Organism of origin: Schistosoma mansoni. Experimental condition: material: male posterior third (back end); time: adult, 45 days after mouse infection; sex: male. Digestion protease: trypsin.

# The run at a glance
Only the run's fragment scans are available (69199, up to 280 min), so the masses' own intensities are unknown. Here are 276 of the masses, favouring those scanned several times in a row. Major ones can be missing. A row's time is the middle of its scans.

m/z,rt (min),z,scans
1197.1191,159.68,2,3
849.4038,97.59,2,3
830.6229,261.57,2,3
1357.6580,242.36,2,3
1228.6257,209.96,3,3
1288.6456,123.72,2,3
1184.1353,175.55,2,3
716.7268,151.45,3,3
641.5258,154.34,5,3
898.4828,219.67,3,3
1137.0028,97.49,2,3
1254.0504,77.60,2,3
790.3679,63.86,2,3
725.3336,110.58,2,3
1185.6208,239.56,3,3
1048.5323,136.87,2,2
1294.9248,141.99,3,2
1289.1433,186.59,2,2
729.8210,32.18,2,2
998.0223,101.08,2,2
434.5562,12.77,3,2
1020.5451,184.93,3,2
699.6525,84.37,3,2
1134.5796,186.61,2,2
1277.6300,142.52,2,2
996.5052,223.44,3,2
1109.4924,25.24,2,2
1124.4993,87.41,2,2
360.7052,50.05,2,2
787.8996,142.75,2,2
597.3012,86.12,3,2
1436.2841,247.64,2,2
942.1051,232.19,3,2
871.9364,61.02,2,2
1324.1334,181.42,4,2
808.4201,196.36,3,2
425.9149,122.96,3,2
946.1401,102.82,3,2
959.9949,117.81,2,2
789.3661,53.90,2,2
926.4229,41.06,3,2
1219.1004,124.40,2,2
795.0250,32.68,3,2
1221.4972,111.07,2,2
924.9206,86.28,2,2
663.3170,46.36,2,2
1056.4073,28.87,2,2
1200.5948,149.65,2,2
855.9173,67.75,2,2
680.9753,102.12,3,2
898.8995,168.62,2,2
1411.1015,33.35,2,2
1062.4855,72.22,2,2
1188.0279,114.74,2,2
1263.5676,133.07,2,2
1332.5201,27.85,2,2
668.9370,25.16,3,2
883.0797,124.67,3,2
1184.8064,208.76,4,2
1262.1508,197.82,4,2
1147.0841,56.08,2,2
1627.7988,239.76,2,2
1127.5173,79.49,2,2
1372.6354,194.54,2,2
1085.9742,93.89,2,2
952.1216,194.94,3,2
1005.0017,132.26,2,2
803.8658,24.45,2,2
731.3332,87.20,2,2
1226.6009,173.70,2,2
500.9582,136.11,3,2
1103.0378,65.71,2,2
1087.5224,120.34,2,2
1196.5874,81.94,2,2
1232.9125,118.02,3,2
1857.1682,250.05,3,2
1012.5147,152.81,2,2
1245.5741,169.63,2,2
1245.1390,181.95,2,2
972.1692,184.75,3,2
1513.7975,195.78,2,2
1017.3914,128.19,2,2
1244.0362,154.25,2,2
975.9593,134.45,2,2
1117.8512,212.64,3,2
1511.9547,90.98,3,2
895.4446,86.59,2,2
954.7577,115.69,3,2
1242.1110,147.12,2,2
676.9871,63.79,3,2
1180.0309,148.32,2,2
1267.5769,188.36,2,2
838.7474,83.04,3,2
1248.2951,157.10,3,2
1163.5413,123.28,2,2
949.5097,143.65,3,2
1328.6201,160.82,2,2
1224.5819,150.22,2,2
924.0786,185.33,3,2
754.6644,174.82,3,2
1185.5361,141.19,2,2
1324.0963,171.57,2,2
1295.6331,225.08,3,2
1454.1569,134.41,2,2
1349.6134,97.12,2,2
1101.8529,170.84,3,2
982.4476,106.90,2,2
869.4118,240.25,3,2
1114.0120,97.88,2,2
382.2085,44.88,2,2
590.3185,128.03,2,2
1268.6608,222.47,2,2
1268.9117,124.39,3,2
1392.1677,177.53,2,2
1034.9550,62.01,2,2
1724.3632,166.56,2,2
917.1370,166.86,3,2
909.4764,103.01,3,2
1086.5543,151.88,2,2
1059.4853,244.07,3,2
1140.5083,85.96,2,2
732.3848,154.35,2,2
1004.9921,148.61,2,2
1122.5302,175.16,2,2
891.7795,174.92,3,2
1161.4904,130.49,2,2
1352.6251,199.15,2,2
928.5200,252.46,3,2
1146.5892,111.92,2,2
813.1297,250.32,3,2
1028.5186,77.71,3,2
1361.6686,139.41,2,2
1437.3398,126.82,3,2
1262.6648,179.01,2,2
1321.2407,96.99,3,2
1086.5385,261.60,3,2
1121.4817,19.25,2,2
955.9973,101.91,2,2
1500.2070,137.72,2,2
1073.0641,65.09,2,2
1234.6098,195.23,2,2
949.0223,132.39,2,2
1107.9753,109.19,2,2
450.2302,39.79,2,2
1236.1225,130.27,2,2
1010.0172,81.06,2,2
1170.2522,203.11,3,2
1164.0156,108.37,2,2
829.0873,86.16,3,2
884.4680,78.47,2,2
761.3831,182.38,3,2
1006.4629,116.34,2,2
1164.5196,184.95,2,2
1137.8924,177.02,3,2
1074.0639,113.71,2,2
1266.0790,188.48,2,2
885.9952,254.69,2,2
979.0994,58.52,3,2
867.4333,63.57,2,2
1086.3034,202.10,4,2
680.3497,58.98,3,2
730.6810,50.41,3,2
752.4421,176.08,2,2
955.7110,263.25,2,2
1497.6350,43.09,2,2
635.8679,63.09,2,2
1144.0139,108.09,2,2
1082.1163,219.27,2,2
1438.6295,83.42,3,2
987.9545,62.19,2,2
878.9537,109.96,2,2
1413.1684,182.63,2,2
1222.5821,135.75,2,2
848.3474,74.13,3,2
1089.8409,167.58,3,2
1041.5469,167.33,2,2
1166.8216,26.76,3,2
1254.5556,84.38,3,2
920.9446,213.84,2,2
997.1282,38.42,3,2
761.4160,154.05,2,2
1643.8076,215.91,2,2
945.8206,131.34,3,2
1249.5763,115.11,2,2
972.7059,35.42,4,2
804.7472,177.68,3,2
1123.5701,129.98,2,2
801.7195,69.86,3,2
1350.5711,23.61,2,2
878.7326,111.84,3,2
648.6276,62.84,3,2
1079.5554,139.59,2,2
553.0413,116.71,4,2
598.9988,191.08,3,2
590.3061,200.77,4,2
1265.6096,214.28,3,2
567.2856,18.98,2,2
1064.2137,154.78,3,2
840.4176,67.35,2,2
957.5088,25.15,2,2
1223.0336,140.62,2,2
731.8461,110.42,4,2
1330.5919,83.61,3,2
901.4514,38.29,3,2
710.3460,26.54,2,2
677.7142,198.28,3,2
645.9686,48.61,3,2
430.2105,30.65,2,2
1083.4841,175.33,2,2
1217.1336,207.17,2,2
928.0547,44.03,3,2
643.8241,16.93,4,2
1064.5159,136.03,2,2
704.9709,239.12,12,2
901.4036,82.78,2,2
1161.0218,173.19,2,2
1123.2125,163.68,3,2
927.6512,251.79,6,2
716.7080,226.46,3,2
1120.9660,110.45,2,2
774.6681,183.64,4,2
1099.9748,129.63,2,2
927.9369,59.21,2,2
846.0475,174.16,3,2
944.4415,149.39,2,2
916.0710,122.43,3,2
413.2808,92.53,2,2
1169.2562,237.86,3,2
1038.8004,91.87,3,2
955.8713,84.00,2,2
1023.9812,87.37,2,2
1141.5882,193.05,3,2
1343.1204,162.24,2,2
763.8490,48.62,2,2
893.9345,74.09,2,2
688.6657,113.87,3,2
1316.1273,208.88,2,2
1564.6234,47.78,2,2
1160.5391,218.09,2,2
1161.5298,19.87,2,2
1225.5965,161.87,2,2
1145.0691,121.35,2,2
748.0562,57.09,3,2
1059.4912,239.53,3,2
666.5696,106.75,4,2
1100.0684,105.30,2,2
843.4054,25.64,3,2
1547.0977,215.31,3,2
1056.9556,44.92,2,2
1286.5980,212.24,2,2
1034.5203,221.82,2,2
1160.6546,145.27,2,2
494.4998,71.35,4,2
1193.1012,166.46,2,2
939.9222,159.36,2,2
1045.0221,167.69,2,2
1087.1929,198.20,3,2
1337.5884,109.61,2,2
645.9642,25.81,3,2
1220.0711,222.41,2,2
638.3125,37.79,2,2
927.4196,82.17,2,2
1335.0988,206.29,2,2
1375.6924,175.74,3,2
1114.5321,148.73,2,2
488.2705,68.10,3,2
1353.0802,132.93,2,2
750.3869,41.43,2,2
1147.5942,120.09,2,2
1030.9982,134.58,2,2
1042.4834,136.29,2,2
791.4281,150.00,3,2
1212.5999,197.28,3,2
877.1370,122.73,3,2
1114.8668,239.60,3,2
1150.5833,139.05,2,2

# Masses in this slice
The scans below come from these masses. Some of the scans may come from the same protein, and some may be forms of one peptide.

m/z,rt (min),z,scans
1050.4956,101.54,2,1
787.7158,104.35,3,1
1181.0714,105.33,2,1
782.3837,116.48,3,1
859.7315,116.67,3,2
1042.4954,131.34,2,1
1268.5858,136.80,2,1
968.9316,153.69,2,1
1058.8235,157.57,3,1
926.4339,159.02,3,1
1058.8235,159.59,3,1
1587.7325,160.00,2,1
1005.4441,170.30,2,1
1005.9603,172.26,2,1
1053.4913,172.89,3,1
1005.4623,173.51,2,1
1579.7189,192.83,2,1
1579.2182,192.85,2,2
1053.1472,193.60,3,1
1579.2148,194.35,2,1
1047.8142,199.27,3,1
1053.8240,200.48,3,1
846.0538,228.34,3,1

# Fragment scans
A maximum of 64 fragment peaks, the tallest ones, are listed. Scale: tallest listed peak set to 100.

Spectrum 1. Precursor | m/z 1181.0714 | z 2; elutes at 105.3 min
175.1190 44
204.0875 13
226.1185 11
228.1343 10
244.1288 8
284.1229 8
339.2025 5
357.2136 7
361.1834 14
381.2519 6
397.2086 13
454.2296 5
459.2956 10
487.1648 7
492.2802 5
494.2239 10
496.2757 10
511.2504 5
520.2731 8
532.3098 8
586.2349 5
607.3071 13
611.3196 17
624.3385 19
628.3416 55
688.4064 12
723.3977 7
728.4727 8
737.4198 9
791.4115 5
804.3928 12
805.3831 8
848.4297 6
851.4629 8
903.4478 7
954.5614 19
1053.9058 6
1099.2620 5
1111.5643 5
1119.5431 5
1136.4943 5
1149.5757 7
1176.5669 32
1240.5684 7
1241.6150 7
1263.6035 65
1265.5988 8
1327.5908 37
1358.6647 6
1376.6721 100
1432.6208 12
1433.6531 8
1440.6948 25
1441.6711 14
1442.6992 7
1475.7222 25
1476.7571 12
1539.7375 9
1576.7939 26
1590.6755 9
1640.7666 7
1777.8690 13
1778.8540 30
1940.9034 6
Interpreted peaks: 175.12 y1, 226.12 b2-18, 244.13 b2, 339.20 b3-18, 357.21 b3, 361.18 y3, 454.23 internal-PGIAD, 492.28 a4, 520.27 b4, 607.31 b5, 611.32 y6-17, 628.34 y6, 791.41 y7, 804.39 b7-18, 805.38 b7-17, 903.45 b8-18, 1119.54 y11-64, 1176.57 y12-64, 1240.57 y12, 1263.60 y13-64, 1327.59 y13, 1376.67 y14-64, 1440.69 y14, 1539.74 y15, 1576.79 y16-64, 1640.77 y16, 1777.87 y18-64
Possible sequences:
#1 KDLYSNTVLSGGSTM[+15.9949]YPGIADR (confident, 99%)

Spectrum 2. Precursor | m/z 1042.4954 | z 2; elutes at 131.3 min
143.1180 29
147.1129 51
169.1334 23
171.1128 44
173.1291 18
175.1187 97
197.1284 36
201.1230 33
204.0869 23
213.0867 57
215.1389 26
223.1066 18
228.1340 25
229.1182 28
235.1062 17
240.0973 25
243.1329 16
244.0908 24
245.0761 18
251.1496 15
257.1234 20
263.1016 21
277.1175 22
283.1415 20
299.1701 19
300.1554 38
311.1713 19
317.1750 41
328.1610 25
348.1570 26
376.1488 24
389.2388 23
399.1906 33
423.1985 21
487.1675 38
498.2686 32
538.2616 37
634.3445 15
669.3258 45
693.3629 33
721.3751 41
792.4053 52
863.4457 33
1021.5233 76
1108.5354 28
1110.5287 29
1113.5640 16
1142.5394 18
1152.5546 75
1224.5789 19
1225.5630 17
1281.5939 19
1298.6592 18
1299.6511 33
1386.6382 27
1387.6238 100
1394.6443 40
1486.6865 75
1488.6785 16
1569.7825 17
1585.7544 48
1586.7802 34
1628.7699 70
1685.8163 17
Interpreted peaks: 143.12 a2, 147.11 y1, 171.11 b2, 300.16 internal-ALD, 389.24 y3, 634.34 y6, 721.38 y7, 792.41 y8, 863.45 y9, 1021.52 y11, 1152.55 y12, 1281.59 y13
Possible sequences:
#1 VALDFEQEMGTAASSSALEK (confident, 99%)

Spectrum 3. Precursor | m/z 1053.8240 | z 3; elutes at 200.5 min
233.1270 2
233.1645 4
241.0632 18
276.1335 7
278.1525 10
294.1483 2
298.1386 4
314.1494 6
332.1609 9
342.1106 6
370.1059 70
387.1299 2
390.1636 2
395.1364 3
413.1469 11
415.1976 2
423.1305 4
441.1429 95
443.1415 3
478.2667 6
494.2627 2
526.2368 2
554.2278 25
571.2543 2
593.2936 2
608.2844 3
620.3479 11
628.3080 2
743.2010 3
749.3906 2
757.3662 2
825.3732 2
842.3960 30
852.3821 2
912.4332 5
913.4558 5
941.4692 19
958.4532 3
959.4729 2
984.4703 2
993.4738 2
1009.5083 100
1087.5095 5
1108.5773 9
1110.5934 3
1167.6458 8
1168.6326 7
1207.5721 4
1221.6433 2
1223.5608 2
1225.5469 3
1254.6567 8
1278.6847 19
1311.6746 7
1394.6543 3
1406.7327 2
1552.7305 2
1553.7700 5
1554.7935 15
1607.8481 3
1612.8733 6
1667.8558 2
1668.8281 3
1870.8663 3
Interpreted peaks: 278.15 y2, 387.13 b3, 478.27 y4, 571.25 b5, 593.29 y5, 958.45 y8, 1087.51 y9, 1394.65 y12, 1552.73 y14
Possible sequences:
#1 C[+57.0215]PEALFQPSFLGMEASGIHETTYN[+0.9840]SIMK (probable, 85%)

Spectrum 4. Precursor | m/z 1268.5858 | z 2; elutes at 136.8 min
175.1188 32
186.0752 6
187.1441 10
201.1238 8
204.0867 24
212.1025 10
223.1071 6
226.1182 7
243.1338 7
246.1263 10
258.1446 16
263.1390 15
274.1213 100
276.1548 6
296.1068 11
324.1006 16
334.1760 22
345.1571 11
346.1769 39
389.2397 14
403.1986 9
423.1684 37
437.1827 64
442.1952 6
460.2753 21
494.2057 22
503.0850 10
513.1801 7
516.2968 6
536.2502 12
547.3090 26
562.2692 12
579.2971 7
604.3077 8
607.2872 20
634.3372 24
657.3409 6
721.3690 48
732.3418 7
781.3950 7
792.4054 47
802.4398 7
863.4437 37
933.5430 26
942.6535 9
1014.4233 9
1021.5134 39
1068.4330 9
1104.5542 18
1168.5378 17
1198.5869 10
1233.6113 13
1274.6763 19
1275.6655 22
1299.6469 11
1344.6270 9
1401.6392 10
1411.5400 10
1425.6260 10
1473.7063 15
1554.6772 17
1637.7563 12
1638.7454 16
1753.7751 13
Against scan 2, the neutral mass is about 452.18 Da heavier. The peaks in common include scan 2's y3, y6, y7, y8, y9 and y11.
Interpreted peaks: 243.13 internal-LE, 246.13 a2, 258.14 y2-18, 263.14 internal-YV, 274.12 b2, 276.15 y2, 296.11 internal-C[+57.0215]Y-28, 324.10 internal-C[+57.0215]Y, 334.18 internal-YVA, 389.24 y3, 423.17 internal-C[+57.0215]YV, 437.18 b3, 460.28 y4, 494.21 internal-C[+57.0215]YVA, 536.25 b4, 547.31 y5, 579.30 a5, 607.29 b5, 634.34 y6, 721.37 y7, 792.41 y8, 863.44 y9, 1021.51 y11, 1104.55 y12-64, 1168.54 y12, 1425.63 y14, 1554.68 y15, 1637.76 y16-64
Possible sequences:
#1 LC[+57.0215]YVALDFEQEM[+15.9949]GTAASSSALEK (confident, 99%)

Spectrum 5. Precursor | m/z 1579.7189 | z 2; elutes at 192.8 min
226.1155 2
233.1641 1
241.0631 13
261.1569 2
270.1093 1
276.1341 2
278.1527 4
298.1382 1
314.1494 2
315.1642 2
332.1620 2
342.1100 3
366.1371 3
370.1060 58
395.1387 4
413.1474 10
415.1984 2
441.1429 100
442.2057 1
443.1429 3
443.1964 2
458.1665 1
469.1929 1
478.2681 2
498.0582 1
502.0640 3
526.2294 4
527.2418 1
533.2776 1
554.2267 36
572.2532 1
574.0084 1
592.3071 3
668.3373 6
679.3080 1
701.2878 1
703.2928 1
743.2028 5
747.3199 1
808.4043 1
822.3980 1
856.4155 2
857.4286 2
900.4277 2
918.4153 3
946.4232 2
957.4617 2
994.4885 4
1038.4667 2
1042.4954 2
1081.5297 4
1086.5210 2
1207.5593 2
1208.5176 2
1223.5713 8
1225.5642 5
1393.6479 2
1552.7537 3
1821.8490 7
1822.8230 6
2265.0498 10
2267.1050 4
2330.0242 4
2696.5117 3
Interpreted peaks: 278.15 y2, 458.17 b4, 478.27 y4, 592.31 y5, 856.42 y7, 957.46 y8, 1086.52 y9, 1223.57 y10, 1822.82 b17
Possible sequences:
#1 C[+57.0215]PEALFQPSFLGMEASGIHETTYNSIMK (probable, 90%)

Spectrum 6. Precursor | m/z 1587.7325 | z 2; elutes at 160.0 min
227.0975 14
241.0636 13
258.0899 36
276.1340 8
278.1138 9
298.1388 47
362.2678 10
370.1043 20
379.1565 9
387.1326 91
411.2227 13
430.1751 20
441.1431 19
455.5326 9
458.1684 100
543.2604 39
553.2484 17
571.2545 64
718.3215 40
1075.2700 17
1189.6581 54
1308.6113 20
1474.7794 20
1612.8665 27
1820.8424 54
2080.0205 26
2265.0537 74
Interpreted peaks: 258.09 b2, 298.14 internal-PEA, 387.13 b3, 411.22 internal-PEAL, 430.18 a4, 458.17 b4, 543.26 a5, 553.25 b5-18, 571.25 b5, 718.32 b6, 1820.84 y17-64
Possible sequences:
#1 C[+57.0215]PEALFQPSFLGMEASGIHETTYNSIM[+15.9949]K (unlikely, 35%)
#2 C[+57.0215]PEALFQPSFLGM[+15.9949]EASGIHETTYNSIMK (unlikely, 25%)

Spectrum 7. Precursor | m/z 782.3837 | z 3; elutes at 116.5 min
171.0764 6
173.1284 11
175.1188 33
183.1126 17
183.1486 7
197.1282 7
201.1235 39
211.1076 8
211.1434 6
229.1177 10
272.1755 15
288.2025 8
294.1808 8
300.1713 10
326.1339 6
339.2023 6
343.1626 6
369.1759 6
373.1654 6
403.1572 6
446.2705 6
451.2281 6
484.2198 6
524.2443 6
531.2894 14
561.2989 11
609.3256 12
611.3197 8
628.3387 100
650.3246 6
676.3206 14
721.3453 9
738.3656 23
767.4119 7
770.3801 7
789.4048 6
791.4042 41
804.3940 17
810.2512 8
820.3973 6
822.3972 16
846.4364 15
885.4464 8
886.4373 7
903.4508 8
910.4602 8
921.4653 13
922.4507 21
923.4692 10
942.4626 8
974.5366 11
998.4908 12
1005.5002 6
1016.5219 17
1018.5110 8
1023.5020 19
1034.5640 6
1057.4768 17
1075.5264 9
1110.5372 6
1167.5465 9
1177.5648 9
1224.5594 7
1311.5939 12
Relative to scan 1, the neutral mass is about 16.00 Da lighter. Recurring here: scan 1's y1, y6 and y7. Moved by the same mass: scan 1's y12 to 1224.56, y13 to 1311.59.
Interpreted peaks: 173.13 internal-TV-28, 175.12 y1, 183.11 internal-TV-18, 201.12 internal-TV, 229.12 internal-DL, 339.20 b3-18, 531.29 y5, 561.30 b10^2, 611.32 y6-17, 628.34 y6, 721.35 b6, 791.40 y7, 804.39 b7-18, 822.40 b7, 903.45 b8-18, 921.47 b8, 922.45 y8, 1005.50 y9-18, 1016.52 b9-18, 1023.50 y9, 1034.56 b9, 1110.54 y10, 1167.55 y11, 1224.56 y12, 1311.59 y13
Possible sequences:
#1 KDLYSNTVLSGGSTMYPGIADR (confident, 99%)

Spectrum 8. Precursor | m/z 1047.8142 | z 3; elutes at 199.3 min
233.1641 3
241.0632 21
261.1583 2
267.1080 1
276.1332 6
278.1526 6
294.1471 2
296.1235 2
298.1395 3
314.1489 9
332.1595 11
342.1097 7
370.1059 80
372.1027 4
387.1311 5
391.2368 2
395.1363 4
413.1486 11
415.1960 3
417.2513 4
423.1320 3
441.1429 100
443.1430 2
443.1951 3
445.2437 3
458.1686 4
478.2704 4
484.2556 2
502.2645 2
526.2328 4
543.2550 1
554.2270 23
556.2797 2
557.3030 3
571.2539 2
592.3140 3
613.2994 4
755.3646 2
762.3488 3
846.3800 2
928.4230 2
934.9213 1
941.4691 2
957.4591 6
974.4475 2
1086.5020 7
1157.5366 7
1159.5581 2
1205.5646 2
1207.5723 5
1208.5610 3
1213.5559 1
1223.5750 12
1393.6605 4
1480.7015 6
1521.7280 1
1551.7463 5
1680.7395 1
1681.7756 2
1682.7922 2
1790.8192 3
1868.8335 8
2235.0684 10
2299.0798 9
Against scan 5, the neutral mass is about 17.00 Da lighter. The peaks in common include that scan's y2, y4, y5, y8, y9 and y10.
Interpreted peaks: 233.16 internal-LF-28, 241.06 b2, 261.16 internal-LF, 267.11 internal-HE, 276.13 internal-FQ, 278.15 y2, 298.14 internal-PEA, 314.15 internal-PSF-18, 332.16 internal-PSF, 342.11 a3, 370.11 b3, 391.24 y3, 413.15 a4, 423.13 b4-18, 441.14 b4, 445.24 internal-PSFL, 478.27 y4, 502.26 internal-PSFLG, 526.23 a5, 554.23 b5, 592.31 y5, 755.36 y6, 934.92 y17^2, 957.46 y8, 1086.50 y9, 1205.56 y10-18, 1223.58 y10, 1393.66 y12, 1480.70 y13, 1551.75 y14, 1868.83 y17
Possible sequences:
#1 C[+39.9949]PEALFQPSFLGMEASGIHETTYNSIMK (likely, 75%)

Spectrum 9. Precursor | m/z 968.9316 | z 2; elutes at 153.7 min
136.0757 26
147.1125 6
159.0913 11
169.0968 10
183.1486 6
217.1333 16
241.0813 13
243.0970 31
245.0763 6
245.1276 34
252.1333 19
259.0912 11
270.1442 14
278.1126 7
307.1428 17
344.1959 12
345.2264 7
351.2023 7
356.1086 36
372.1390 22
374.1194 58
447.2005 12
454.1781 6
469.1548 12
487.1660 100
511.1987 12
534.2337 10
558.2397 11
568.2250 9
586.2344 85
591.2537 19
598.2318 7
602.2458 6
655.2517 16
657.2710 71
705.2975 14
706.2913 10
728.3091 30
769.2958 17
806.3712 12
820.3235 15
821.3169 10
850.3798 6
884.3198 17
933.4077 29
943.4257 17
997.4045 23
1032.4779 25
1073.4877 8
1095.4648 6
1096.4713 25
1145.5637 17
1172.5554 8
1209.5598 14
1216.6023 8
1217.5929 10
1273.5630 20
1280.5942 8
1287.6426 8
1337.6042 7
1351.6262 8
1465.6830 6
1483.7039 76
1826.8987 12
Interpreted peaks: 147.11 y1, 241.08 internal-EE-18, 243.10 b2, 245.08 internal-ED, 259.09 internal-EE, 307.14 y2, 356.11 internal-EED-18, 372.14 b3, 374.12 internal-EED, 447.20 y4-64, 454.18 y3, 469.15 b4-18, 487.17 b4, 511.20 y4, 534.23 y5-64, 558.24 a5, 568.23 b5-18, 586.23 b5, 591.25 y6-64, 598.23 y5, 655.25 y6, 657.27 b6, 705.30 y7-64, 728.31 b7, 769.30 y7, 820.32 y8-64, 884.32 y8, 933.41 y9-64, 997.40 y9, 1032.48 y10-64, 1096.47 y10, 1145.56 y11-64, 1209.56 y11, 1216.60 y12-64, 1280.59 y12, 1351.63 y13, 1465.68 b15-18
Possible sequences:
#1 [+42.0106]-AEEDVAALVIDNGSGM[+15.9949]C[+57.0215]K (confident, 99%)

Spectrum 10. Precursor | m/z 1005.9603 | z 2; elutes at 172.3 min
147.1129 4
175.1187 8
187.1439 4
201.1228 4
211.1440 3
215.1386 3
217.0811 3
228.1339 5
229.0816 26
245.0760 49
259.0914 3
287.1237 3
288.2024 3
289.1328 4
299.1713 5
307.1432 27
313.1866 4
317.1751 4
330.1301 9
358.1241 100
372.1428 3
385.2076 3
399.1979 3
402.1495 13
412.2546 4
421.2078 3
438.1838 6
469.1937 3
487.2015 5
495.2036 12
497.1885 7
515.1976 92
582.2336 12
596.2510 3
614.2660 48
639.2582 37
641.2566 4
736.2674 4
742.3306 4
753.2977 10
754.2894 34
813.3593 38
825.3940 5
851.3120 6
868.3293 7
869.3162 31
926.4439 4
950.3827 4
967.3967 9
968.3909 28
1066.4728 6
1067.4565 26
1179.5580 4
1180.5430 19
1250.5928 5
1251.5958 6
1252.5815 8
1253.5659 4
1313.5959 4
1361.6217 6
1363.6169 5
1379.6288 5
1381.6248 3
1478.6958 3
Interpreted peaks: 147.11 y1, 289.13 y2-18, 307.14 y2, 438.18 y3, 495.20 y4, 582.23 y5, 639.26 y6, 736.27 y7-17, 753.30 y7, 868.33 y8
Possible sequences:
#1 MAEEDVAALVIDNGSGMC[+57.0215]K at M+1 (possible, 50%)
#2 MAEEDVAALVIDN[+0.9840]GSGMC[+57.0215]K (unlikely, 30%)

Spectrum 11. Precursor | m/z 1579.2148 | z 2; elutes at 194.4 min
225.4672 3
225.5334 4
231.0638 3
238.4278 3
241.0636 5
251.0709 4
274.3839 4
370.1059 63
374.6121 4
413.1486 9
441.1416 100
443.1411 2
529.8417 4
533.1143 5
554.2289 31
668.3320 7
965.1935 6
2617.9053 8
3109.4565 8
Interpreted peaks: 241.06 b2, 370.11 b3, 413.15 a4, 441.14 b4, 554.23 b5
Possible sequences:
#1 C[+39.9949]PEALFQPSFLGM[+15.9949]EASGIHETTYNSIMK (unlikely, 15%)
#2 C[+39.9949]PEALFQPSFLGMEASGIHETTYNSIM[+15.9949]K (unlikely, 15%)
#3 C[+39.9949]PEALFQP[+15.9949]SFLGMEASGIHETTYNSIMK (unlikely, 5%)

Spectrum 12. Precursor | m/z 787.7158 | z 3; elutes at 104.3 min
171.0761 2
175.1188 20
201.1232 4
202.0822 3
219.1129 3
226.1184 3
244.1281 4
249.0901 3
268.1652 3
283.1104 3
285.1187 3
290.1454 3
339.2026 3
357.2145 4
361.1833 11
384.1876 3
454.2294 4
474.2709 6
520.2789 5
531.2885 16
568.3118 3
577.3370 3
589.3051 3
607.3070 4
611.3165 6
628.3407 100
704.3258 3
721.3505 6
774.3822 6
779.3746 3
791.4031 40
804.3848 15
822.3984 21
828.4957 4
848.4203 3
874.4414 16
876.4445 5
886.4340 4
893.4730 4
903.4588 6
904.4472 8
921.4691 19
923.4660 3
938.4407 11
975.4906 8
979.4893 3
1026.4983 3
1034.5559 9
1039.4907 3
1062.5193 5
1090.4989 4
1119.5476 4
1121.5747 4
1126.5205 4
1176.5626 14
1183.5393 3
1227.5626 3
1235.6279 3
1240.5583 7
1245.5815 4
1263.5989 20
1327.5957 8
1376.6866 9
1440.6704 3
Same neutral mass as scan 1, in a different charge state. The peaks in common include scan 1's b5, y1, y3, y6, y7, y12, y13 and y14.
Interpreted peaks: 175.12 y1, 201.12 internal-TV, 202.08 internal-SN, 226.12 b2-18, 244.13 b2, 249.09 internal-TM[+15.9949], 268.17 internal-PGI, 290.15 y2, 339.20 b3-18, 357.21 b3, 361.18 y3, 454.23 internal-PGIAD, 474.27 y4, 520.28 b4, 531.29 y5, 607.31 b5, 611.32 y6-17, 628.34 y6, 704.33 b6-17, 721.35 b6, 774.38 y7-17, 791.40 y7, 804.38 b7-18, 822.40 b7, 874.44 y8-64, 893.47 a8, 903.46 b8-18, 904.45 b8-17, 921.47 b8, 938.44 y8, 975.49 y9-64, 1034.56 b9, 1039.49 y9, 1062.52 y10-64, 1119.55 y11-64, 1121.57 b10, 1126.52 y10, 1176.56 y12-64, 1183.54 y11, 1235.63 b12, 1240.56 y12, 1263.60 y13-64, 1327.60 y13, 1376.69 y14-64, 1440.67 y14
Possible sequences:
#1 KDLYSNTVLSGGSTM[+15.9949]YPGIADR (confident, 99%)

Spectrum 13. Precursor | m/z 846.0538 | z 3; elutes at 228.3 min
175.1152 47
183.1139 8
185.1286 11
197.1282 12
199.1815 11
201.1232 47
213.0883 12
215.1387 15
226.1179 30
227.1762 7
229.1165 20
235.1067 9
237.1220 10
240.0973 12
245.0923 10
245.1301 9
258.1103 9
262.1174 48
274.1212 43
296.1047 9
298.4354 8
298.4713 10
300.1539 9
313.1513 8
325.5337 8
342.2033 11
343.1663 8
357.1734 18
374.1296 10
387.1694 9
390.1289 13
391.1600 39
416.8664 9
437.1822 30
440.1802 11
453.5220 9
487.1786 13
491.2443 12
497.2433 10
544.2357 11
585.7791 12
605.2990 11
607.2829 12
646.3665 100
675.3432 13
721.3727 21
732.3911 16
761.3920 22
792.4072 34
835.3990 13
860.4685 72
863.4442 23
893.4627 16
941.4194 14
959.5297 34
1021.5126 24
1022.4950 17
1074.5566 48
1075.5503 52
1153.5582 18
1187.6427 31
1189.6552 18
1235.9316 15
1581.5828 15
The same neutral mass as scan 4, in a different charge state, but 92 min later. Shared peaks include that scan's b2, b3, b5, y7, y8, y9 and y11.
Interpreted peaks: 274.12 b2, 437.18 b3, 607.28 b5, 721.37 y7, 792.41 y8, 835.40 b7, 863.44 y9, 1021.51 y11
Possible sequences:
#1 LC[+57.0215]YVALDFEQEM[+15.9949]GTAASSSALEK (probable, 90%)

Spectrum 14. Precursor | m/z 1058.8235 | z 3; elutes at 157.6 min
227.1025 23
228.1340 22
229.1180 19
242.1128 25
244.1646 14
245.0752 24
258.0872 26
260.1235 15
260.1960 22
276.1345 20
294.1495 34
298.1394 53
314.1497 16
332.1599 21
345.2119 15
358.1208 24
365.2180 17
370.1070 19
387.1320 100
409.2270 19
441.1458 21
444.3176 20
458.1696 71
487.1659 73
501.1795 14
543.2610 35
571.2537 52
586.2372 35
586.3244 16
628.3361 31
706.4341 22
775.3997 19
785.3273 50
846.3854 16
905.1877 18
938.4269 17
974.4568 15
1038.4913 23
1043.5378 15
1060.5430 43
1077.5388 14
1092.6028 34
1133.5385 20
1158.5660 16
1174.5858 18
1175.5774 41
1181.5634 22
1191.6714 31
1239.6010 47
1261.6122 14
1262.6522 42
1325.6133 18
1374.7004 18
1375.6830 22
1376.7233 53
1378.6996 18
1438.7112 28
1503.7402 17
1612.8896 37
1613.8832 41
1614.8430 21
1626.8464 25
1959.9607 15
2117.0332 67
Interpreted peaks: 258.09 b2, 294.15 y2, 387.13 b3, 458.17 b4, 543.26 a5, 571.25 b5, 846.39 b7, 1503.74 y14-64
Possible sequences:
#1 C[+57.0215]PEALFQPSFLGMEASGIHETTYNSIM[+15.9949]K (possible, 55%)

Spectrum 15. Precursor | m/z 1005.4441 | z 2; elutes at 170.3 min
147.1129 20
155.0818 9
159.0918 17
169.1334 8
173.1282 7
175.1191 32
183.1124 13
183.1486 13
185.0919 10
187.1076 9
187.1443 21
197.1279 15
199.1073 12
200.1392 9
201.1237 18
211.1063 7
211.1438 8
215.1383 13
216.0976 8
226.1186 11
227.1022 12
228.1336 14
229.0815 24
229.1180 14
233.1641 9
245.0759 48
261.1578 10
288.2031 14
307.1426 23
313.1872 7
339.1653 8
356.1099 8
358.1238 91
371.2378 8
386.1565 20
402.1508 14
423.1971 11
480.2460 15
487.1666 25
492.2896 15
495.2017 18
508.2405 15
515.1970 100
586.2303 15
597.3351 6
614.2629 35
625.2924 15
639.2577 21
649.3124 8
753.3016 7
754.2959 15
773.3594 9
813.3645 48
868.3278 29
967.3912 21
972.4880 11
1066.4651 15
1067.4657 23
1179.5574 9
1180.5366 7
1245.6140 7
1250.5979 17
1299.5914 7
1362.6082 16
Interpreted peaks: 147.11 y1, 307.14 y2, 495.20 y4, 639.26 y6, 753.30 y7, 868.33 y8
Possible sequences:
#1 MAEEDVAALVIDNGSGMC[+57.0215]K (likely, 70%)

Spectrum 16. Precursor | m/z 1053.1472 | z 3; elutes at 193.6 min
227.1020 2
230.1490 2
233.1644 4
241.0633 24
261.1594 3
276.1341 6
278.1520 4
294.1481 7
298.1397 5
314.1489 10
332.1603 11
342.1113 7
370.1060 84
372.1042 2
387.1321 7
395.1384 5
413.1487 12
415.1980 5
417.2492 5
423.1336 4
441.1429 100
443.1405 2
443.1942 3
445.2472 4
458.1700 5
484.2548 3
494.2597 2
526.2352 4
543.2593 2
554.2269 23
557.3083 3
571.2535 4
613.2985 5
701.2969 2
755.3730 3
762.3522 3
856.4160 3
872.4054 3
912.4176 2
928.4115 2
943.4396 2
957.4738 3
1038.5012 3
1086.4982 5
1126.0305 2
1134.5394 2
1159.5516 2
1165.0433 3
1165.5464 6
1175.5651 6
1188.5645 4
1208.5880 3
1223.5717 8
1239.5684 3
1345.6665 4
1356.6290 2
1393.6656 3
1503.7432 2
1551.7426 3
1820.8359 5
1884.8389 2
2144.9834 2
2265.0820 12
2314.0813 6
Compared with scan 5, this peptide measures about 1.00 Da lighter. Shared peaks include scan 5's y2, y7, y8 and y10.
Interpreted peaks: 227.10 internal-PE, 233.16 internal-LF-28, 241.06 b2, 261.16 internal-LF, 276.13 internal-FQ, 278.15 y2, 298.14 internal-PEA, 314.15 internal-PSF-18, 332.16 internal-PSF, 342.11 a3, 370.11 b3, 413.15 a4, 423.13 b4-18, 441.14 b4, 526.24 a5, 554.23 b5, 701.30 b6, 755.37 y6, 856.42 y7, 957.47 y8, 1165.04 y21^2, 1165.55 y21^2 13C, 1223.57 y10, 1393.67 y12, 1551.74 y14, 1820.84 y17-64, 1884.84 y17, 2144.98 y19, 2265.08 y21-64
Possible sequences:
#1 C[+39.9949]PEALFQPSFLGM[+15.9949]EASGIHETTYNSIMK (likely, 70%)

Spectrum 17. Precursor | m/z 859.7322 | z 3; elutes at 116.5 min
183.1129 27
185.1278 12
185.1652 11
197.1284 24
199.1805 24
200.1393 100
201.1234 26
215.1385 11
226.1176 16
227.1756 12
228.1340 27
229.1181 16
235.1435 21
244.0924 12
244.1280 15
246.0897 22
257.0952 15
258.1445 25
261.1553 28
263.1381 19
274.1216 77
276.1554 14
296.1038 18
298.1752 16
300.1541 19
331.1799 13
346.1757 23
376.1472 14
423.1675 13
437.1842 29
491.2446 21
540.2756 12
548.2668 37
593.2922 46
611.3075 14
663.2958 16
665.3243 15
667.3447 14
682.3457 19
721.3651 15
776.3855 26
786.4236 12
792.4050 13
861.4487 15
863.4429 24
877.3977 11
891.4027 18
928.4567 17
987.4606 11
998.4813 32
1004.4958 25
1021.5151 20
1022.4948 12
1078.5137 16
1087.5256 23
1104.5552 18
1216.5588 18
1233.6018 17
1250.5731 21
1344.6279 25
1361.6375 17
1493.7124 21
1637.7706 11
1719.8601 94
Interpreted peaks: none made
Possible sequences: none found

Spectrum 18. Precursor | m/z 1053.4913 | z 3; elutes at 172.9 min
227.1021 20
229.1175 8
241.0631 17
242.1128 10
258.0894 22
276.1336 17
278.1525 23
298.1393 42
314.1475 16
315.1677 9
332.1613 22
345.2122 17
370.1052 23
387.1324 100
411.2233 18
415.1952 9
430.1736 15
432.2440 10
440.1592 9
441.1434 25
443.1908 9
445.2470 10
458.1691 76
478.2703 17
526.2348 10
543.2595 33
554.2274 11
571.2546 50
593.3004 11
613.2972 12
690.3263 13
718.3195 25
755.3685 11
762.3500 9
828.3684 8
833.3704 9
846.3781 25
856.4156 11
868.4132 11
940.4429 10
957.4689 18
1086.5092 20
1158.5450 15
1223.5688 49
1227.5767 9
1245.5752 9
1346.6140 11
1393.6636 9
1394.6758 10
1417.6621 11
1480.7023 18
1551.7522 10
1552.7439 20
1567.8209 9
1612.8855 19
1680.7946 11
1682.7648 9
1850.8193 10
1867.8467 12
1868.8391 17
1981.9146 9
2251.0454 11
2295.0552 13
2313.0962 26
The same neutral mass as scan 5, in a different charge state, but 20 min earlier. The peaks in common include that scan's b4, y2, y4, y7, y8, y9 and y10.
Interpreted peaks: 227.10 internal-PE, 258.09 b2, 276.13 internal-FQ, 278.15 y2, 298.14 internal-PEA, 314.15 internal-PSF-18, 315.17 internal-NSI, 332.16 internal-PSF, 387.13 b3, 411.22 internal-PEAL, 430.17 a4, 440.16 b4-18, 458.17 b4, 478.27 y4, 543.26 a5, 571.25 b5, 690.33 a6, 718.32 b6, 755.37 y6, 828.37 b7-18, 846.38 b7, 856.42 y7, 940.44 y8-17, 957.47 y8, 1086.51 y9, 1223.57 y10, 1393.66 y12, 1394.68 y12 13C, 1480.70 y13, 1551.75 y14, 1680.79 y15, 1850.82 y17-18, 1868.84 y17, 1981.91 y18, 2295.06 y21-18, 2313.10 y21
Possible sequences:
#1 C[+57.0215]PEALFQPSFLGMEASGIHETTYNSIMK (confident, 99%)

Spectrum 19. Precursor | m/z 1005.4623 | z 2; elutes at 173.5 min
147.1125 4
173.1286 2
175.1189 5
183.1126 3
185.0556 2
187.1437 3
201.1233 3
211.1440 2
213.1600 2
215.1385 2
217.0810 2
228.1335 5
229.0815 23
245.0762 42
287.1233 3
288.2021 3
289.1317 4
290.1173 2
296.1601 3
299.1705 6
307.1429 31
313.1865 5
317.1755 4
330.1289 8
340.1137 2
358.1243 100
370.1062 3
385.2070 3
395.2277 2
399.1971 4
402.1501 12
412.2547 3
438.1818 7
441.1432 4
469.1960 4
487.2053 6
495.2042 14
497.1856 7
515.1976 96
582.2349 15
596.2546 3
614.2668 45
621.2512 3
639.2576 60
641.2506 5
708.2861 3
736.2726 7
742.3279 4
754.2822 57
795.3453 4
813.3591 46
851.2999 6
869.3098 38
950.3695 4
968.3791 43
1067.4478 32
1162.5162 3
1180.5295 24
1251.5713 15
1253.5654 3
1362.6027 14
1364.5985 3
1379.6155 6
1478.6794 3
Interpreted peaks: 147.11 y1, 289.13 y2-18, 290.12 y2-17, 307.14 y2, 438.18 y3, 495.20 y4, 582.23 y5, 621.25 y6-18, 639.26 y6, 736.27 y7-17, 851.30 y8-17
Possible sequences:
#1 MAEEDVAALVIDNGSGMC[+57.0215]K (possible, 50%)

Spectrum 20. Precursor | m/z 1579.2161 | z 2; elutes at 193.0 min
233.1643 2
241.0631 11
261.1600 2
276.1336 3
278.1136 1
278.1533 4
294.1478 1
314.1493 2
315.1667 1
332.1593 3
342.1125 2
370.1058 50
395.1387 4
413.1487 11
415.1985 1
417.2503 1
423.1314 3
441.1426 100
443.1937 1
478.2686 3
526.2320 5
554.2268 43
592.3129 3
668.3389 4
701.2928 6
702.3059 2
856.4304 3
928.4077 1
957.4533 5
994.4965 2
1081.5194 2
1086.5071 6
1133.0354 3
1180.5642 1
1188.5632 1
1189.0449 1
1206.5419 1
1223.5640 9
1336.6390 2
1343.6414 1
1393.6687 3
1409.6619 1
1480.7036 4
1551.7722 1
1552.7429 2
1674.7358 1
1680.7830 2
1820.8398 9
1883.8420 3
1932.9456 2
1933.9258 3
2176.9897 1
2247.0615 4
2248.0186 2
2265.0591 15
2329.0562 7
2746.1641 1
Against scan 5, the neutral mass is about 1.01 Da lighter. Recurring here: that scan's y2, y4, y5, y7, y8, y9 and y10.
Interpreted peaks: 233.16 internal-LF-28, 241.06 b2, 261.16 internal-LF, 276.13 internal-FQ, 278.11 internal-YN, 278.15 y2, 314.15 internal-PSF-18, 315.17 internal-NSI, 332.16 internal-PSF, 342.11 a3, 370.11 b3, 413.15 a4, 423.13 b4-18, 441.14 b4, 478.27 y4, 526.23 a5, 554.23 b5, 592.31 y5, 701.29 b6, 856.43 y7, 957.45 y8, 1086.51 y9, 1206.54 y10-17, 1223.56 y10, 1336.64 y11, 1393.67 y12, 1480.70 y13, 1680.78 y15, 1820.84 y17-64, 1933.93 y18-64, 2329.06 y21
Possible sequences:
#1 C[+39.9949]PEALFQPSFLGM[+15.9949]EASGIHETTYNSIMK (possible, 60%)
#2 C[+39.9949]PEALFQP[+15.9949]SFLGMEASGIHETTYNSIMK (unlikely, 10%)

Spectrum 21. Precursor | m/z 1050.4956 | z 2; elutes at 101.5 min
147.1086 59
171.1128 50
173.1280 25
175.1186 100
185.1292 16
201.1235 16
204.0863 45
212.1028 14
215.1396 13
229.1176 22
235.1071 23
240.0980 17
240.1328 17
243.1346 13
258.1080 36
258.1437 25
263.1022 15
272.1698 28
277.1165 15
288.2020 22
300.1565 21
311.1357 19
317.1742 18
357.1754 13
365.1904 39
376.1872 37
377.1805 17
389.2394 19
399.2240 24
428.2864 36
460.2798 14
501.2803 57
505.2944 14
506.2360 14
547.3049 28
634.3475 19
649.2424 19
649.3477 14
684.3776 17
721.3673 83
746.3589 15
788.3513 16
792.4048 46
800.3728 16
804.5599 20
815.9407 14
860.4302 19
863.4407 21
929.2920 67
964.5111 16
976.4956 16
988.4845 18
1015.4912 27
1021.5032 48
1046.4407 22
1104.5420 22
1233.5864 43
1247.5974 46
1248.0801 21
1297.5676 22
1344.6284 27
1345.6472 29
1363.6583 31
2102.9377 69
Relative to scan 2, the neutral mass is about 16.00 Da heavier. Shared peaks include scan 2's b2, y3, y6, y7, y8, y9 and y11.
Interpreted peaks: 171.11 b2, 258.14 y2-18, 300.16 internal-ALD, 376.19 internal-LDF, 389.24 y3, 399.22 b4, 460.28 y4, 547.30 y5, 634.35 y6, 721.37 y7, 792.40 y8, 863.44 y9, 964.51 y10, 1021.50 y11
Possible sequences:
#1 VALDFEQEM[+15.9949]GTAASSSALEK (confident, 99%)

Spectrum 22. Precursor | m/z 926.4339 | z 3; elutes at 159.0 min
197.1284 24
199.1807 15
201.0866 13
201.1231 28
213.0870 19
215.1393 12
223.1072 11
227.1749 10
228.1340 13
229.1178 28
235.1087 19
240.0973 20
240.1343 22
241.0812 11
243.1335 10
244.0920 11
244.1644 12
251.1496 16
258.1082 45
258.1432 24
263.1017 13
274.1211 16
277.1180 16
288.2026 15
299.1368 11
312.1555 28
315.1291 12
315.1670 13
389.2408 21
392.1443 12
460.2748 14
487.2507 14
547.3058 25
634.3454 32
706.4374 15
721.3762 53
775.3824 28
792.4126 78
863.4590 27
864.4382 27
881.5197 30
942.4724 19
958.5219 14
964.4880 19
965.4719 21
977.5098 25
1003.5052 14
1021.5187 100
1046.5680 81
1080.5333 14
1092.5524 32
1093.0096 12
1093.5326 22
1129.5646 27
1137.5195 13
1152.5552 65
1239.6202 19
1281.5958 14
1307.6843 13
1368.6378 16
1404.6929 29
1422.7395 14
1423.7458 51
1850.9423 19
Compared with scan 2, this peptide measures about 693.30 Da heavier. The peaks in common include that scan's y3, y6, y7, y8, y9, y11, y12 and y13.
Interpreted peaks: 201.12 internal-LD-28, 215.14 internal-LE-28, 229.12 internal-LD, 235.11 internal-DF-28, 240.10 internal-EQ-18, 240.13 b2-18, 243.13 internal-LE, 258.11 internal-EQ, 258.14 b2, 263.10 internal-DF, 274.12 internal-LC[+57.0215], 277.12 internal-FE, 389.24 y3, 392.14 internal-DFE, 460.27 y4, 547.31 y5, 634.35 y6, 721.38 y7, 775.38 b6-18, 792.41 y8, 863.46 y9, 864.44 b7, 964.49 y10, 977.51 b8, 1003.51 y11-18, 1021.52 y11, 1092.55 b9, 1152.56 y12, 1239.62 b10, 1281.60 y13, 1368.64 b11
Possible sequences:
#1 EKLC[+57.0215]YVALDFEQEMGTAASSSALEK (confident, 99%)

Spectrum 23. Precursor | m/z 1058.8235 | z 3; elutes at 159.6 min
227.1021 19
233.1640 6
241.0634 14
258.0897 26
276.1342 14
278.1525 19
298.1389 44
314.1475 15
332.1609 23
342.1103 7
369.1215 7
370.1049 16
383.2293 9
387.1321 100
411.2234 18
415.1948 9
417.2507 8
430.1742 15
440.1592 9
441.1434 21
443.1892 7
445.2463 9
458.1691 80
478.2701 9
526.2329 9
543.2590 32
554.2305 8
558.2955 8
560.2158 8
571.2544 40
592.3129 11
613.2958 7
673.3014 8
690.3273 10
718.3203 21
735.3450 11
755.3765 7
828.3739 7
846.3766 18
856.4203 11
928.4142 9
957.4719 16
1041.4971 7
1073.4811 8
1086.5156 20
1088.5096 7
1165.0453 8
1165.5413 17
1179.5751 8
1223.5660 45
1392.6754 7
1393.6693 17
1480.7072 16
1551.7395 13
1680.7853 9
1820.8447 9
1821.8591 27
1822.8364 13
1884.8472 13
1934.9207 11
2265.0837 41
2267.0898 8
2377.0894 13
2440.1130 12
Against scan 18, this peptide measures about 16.00 Da heavier. Shared peaks include that scan's y7, y8, y9, y10, y12, y13, y14 and y15. Moved by the same mass: that scan's y17 to 1884.85.
Interpreted peaks: 227.10 internal-PE, 258.09 b2, 276.13 internal-FQ, 278.15 y2, 298.14 internal-PEA, 314.15 internal-PSF-18, 332.16 internal-PSF, 369.12 b3-18, 387.13 b3, 411.22 internal-PEAL, 430.17 a4, 440.16 b4-18, 445.25 internal-PSFL, 458.17 b4, 478.27 y4, 543.26 a5, 571.25 b5, 592.31 y5, 690.33 a6, 718.32 b6, 755.38 y6, 828.37 b7-18, 846.38 b7, 856.42 y7, 957.47 y8, 1086.52 y9, 1165.05 y21^2, 1165.54 y21^2 13C, 1223.57 y10, 1393.67 y12, 1480.71 y13, 1551.74 y14, 1680.79 y15, 1820.84 y17-64, 1884.85 y17, 2265.08 y21-64, 2440.11 y22-17
Possible sequences:
#1 C[+57.0215]PEALFQPSFLGM[+15.9949]EASGIHETTYNSIMK (confident, 99%)

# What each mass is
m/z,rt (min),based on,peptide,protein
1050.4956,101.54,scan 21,VALDFEQEM[+15.9949]GTAASSSALEK,Actin-1 (P53470)
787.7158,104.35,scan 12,KDLYSNTVLSGGSTM[+15.9949]YPGIADR,Actin-1 (P53470)
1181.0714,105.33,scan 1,KDLYSNTVLSGGSTM[+15.9949]YPGIADR,Actin-1 (P53470)
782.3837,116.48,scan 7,KDLYSNTVLSGGSTMYPGIADR,Actin-1 (P53470)
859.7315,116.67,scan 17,unknown,-
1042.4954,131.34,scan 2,VALDFEQEMGTAASSSALEK,Actin-1 (P53470)
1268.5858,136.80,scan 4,LC[+57.0215]YVALDFEQEM[+15.9949]GTAASSSALEK,Actin-1 (P53470)
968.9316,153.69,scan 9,[+42.0106]-AEEDVAALVIDNGSGM[+15.9949]C[+57.0215]K,Actin-1 (P53470)
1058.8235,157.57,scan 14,C[+57.0215]PEALFQPSFLGMEASGIHETTYNSIM[+15.9949]K (uncertain),"Actin-1 (P53470), if the peptide is right"
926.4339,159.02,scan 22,EKLC[+57.0215]YVALDFEQEMGTAASSSALEK,Actin-1 (P53470)
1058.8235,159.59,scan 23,C[+57.0215]PEALFQPSFLGM[+15.9949]EASGIHETTYNSIMK,Actin-1 (P53470)
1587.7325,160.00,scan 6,C[+57.0215]PEALFQPSFLGMEASGIHETTYNSIM[+15.9949]K (only a guess),"Actin-1 (P53470), if the peptide is right"
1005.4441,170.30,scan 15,MAEEDVAALVIDNGSGMC[+57.0215]K (uncertain),"Actin-1 (P53470), if the peptide is right"
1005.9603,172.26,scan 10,MAEEDVAALVIDNGSGMC[+57.0215]K at M+1 (only a guess),"Actin-1 (P53470), if the peptide is right"
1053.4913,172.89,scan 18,C[+57.0215]PEALFQPSFLGMEASGIHETTYNSIMK,Actin-1 (P53470)
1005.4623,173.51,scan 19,MAEEDVAALVIDNGSGMC[+57.0215]K (only a guess),"Actin-1 (P53470), if the peptide is right"
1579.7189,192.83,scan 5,C[+57.0215]PEALFQPSFLGMEASGIHETTYNSIMK,Actin-1 (P53470)
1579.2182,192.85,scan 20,C[+39.9949]PEALFQPSFLGM[+15.9949]EASGIHETTYNSIMK (uncertain),"Actin-1 (P53470), if the peptide is right"
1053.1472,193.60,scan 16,C[+39.9949]PEALFQPSFLGM[+15.9949]EASGIHETTYNSIMK (uncertain),"Actin-1 (P53470), if the peptide is right"
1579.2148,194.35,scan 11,C[+39.9949]PEALFQPSFLGM[+15.9949]EASGIHETTYNSIMK (only a guess),"Actin-1 (P53470), if the peptide is right"
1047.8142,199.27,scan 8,C[+39.9949]PEALFQPSFLGMEASGIHETTYNSIMK (uncertain),"Actin-1 (P53470), if the peptide is right"
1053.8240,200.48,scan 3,C[+57.0215]PEALFQPSFLGMEASGIHETTYN[+0.9840]SIMK,Actin-1 (P53470)
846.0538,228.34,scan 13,LC[+57.0215]YVALDFEQEM[+15.9949]GTAASSSALEK,Actin-1 (P53470)

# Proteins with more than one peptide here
- Scans 1, 2, 3, 4, 5, 7, 9, 12, 13, 18, 21, 22 and 23: 6 peptides of Actin-1 (P53470). These scans cover residues 2-19, 215-239, 258-285 and 292-313 of its 376 residues. Scans 6, 8, 10, 11, 14, 15, 16, 19 and 20 may belong here too.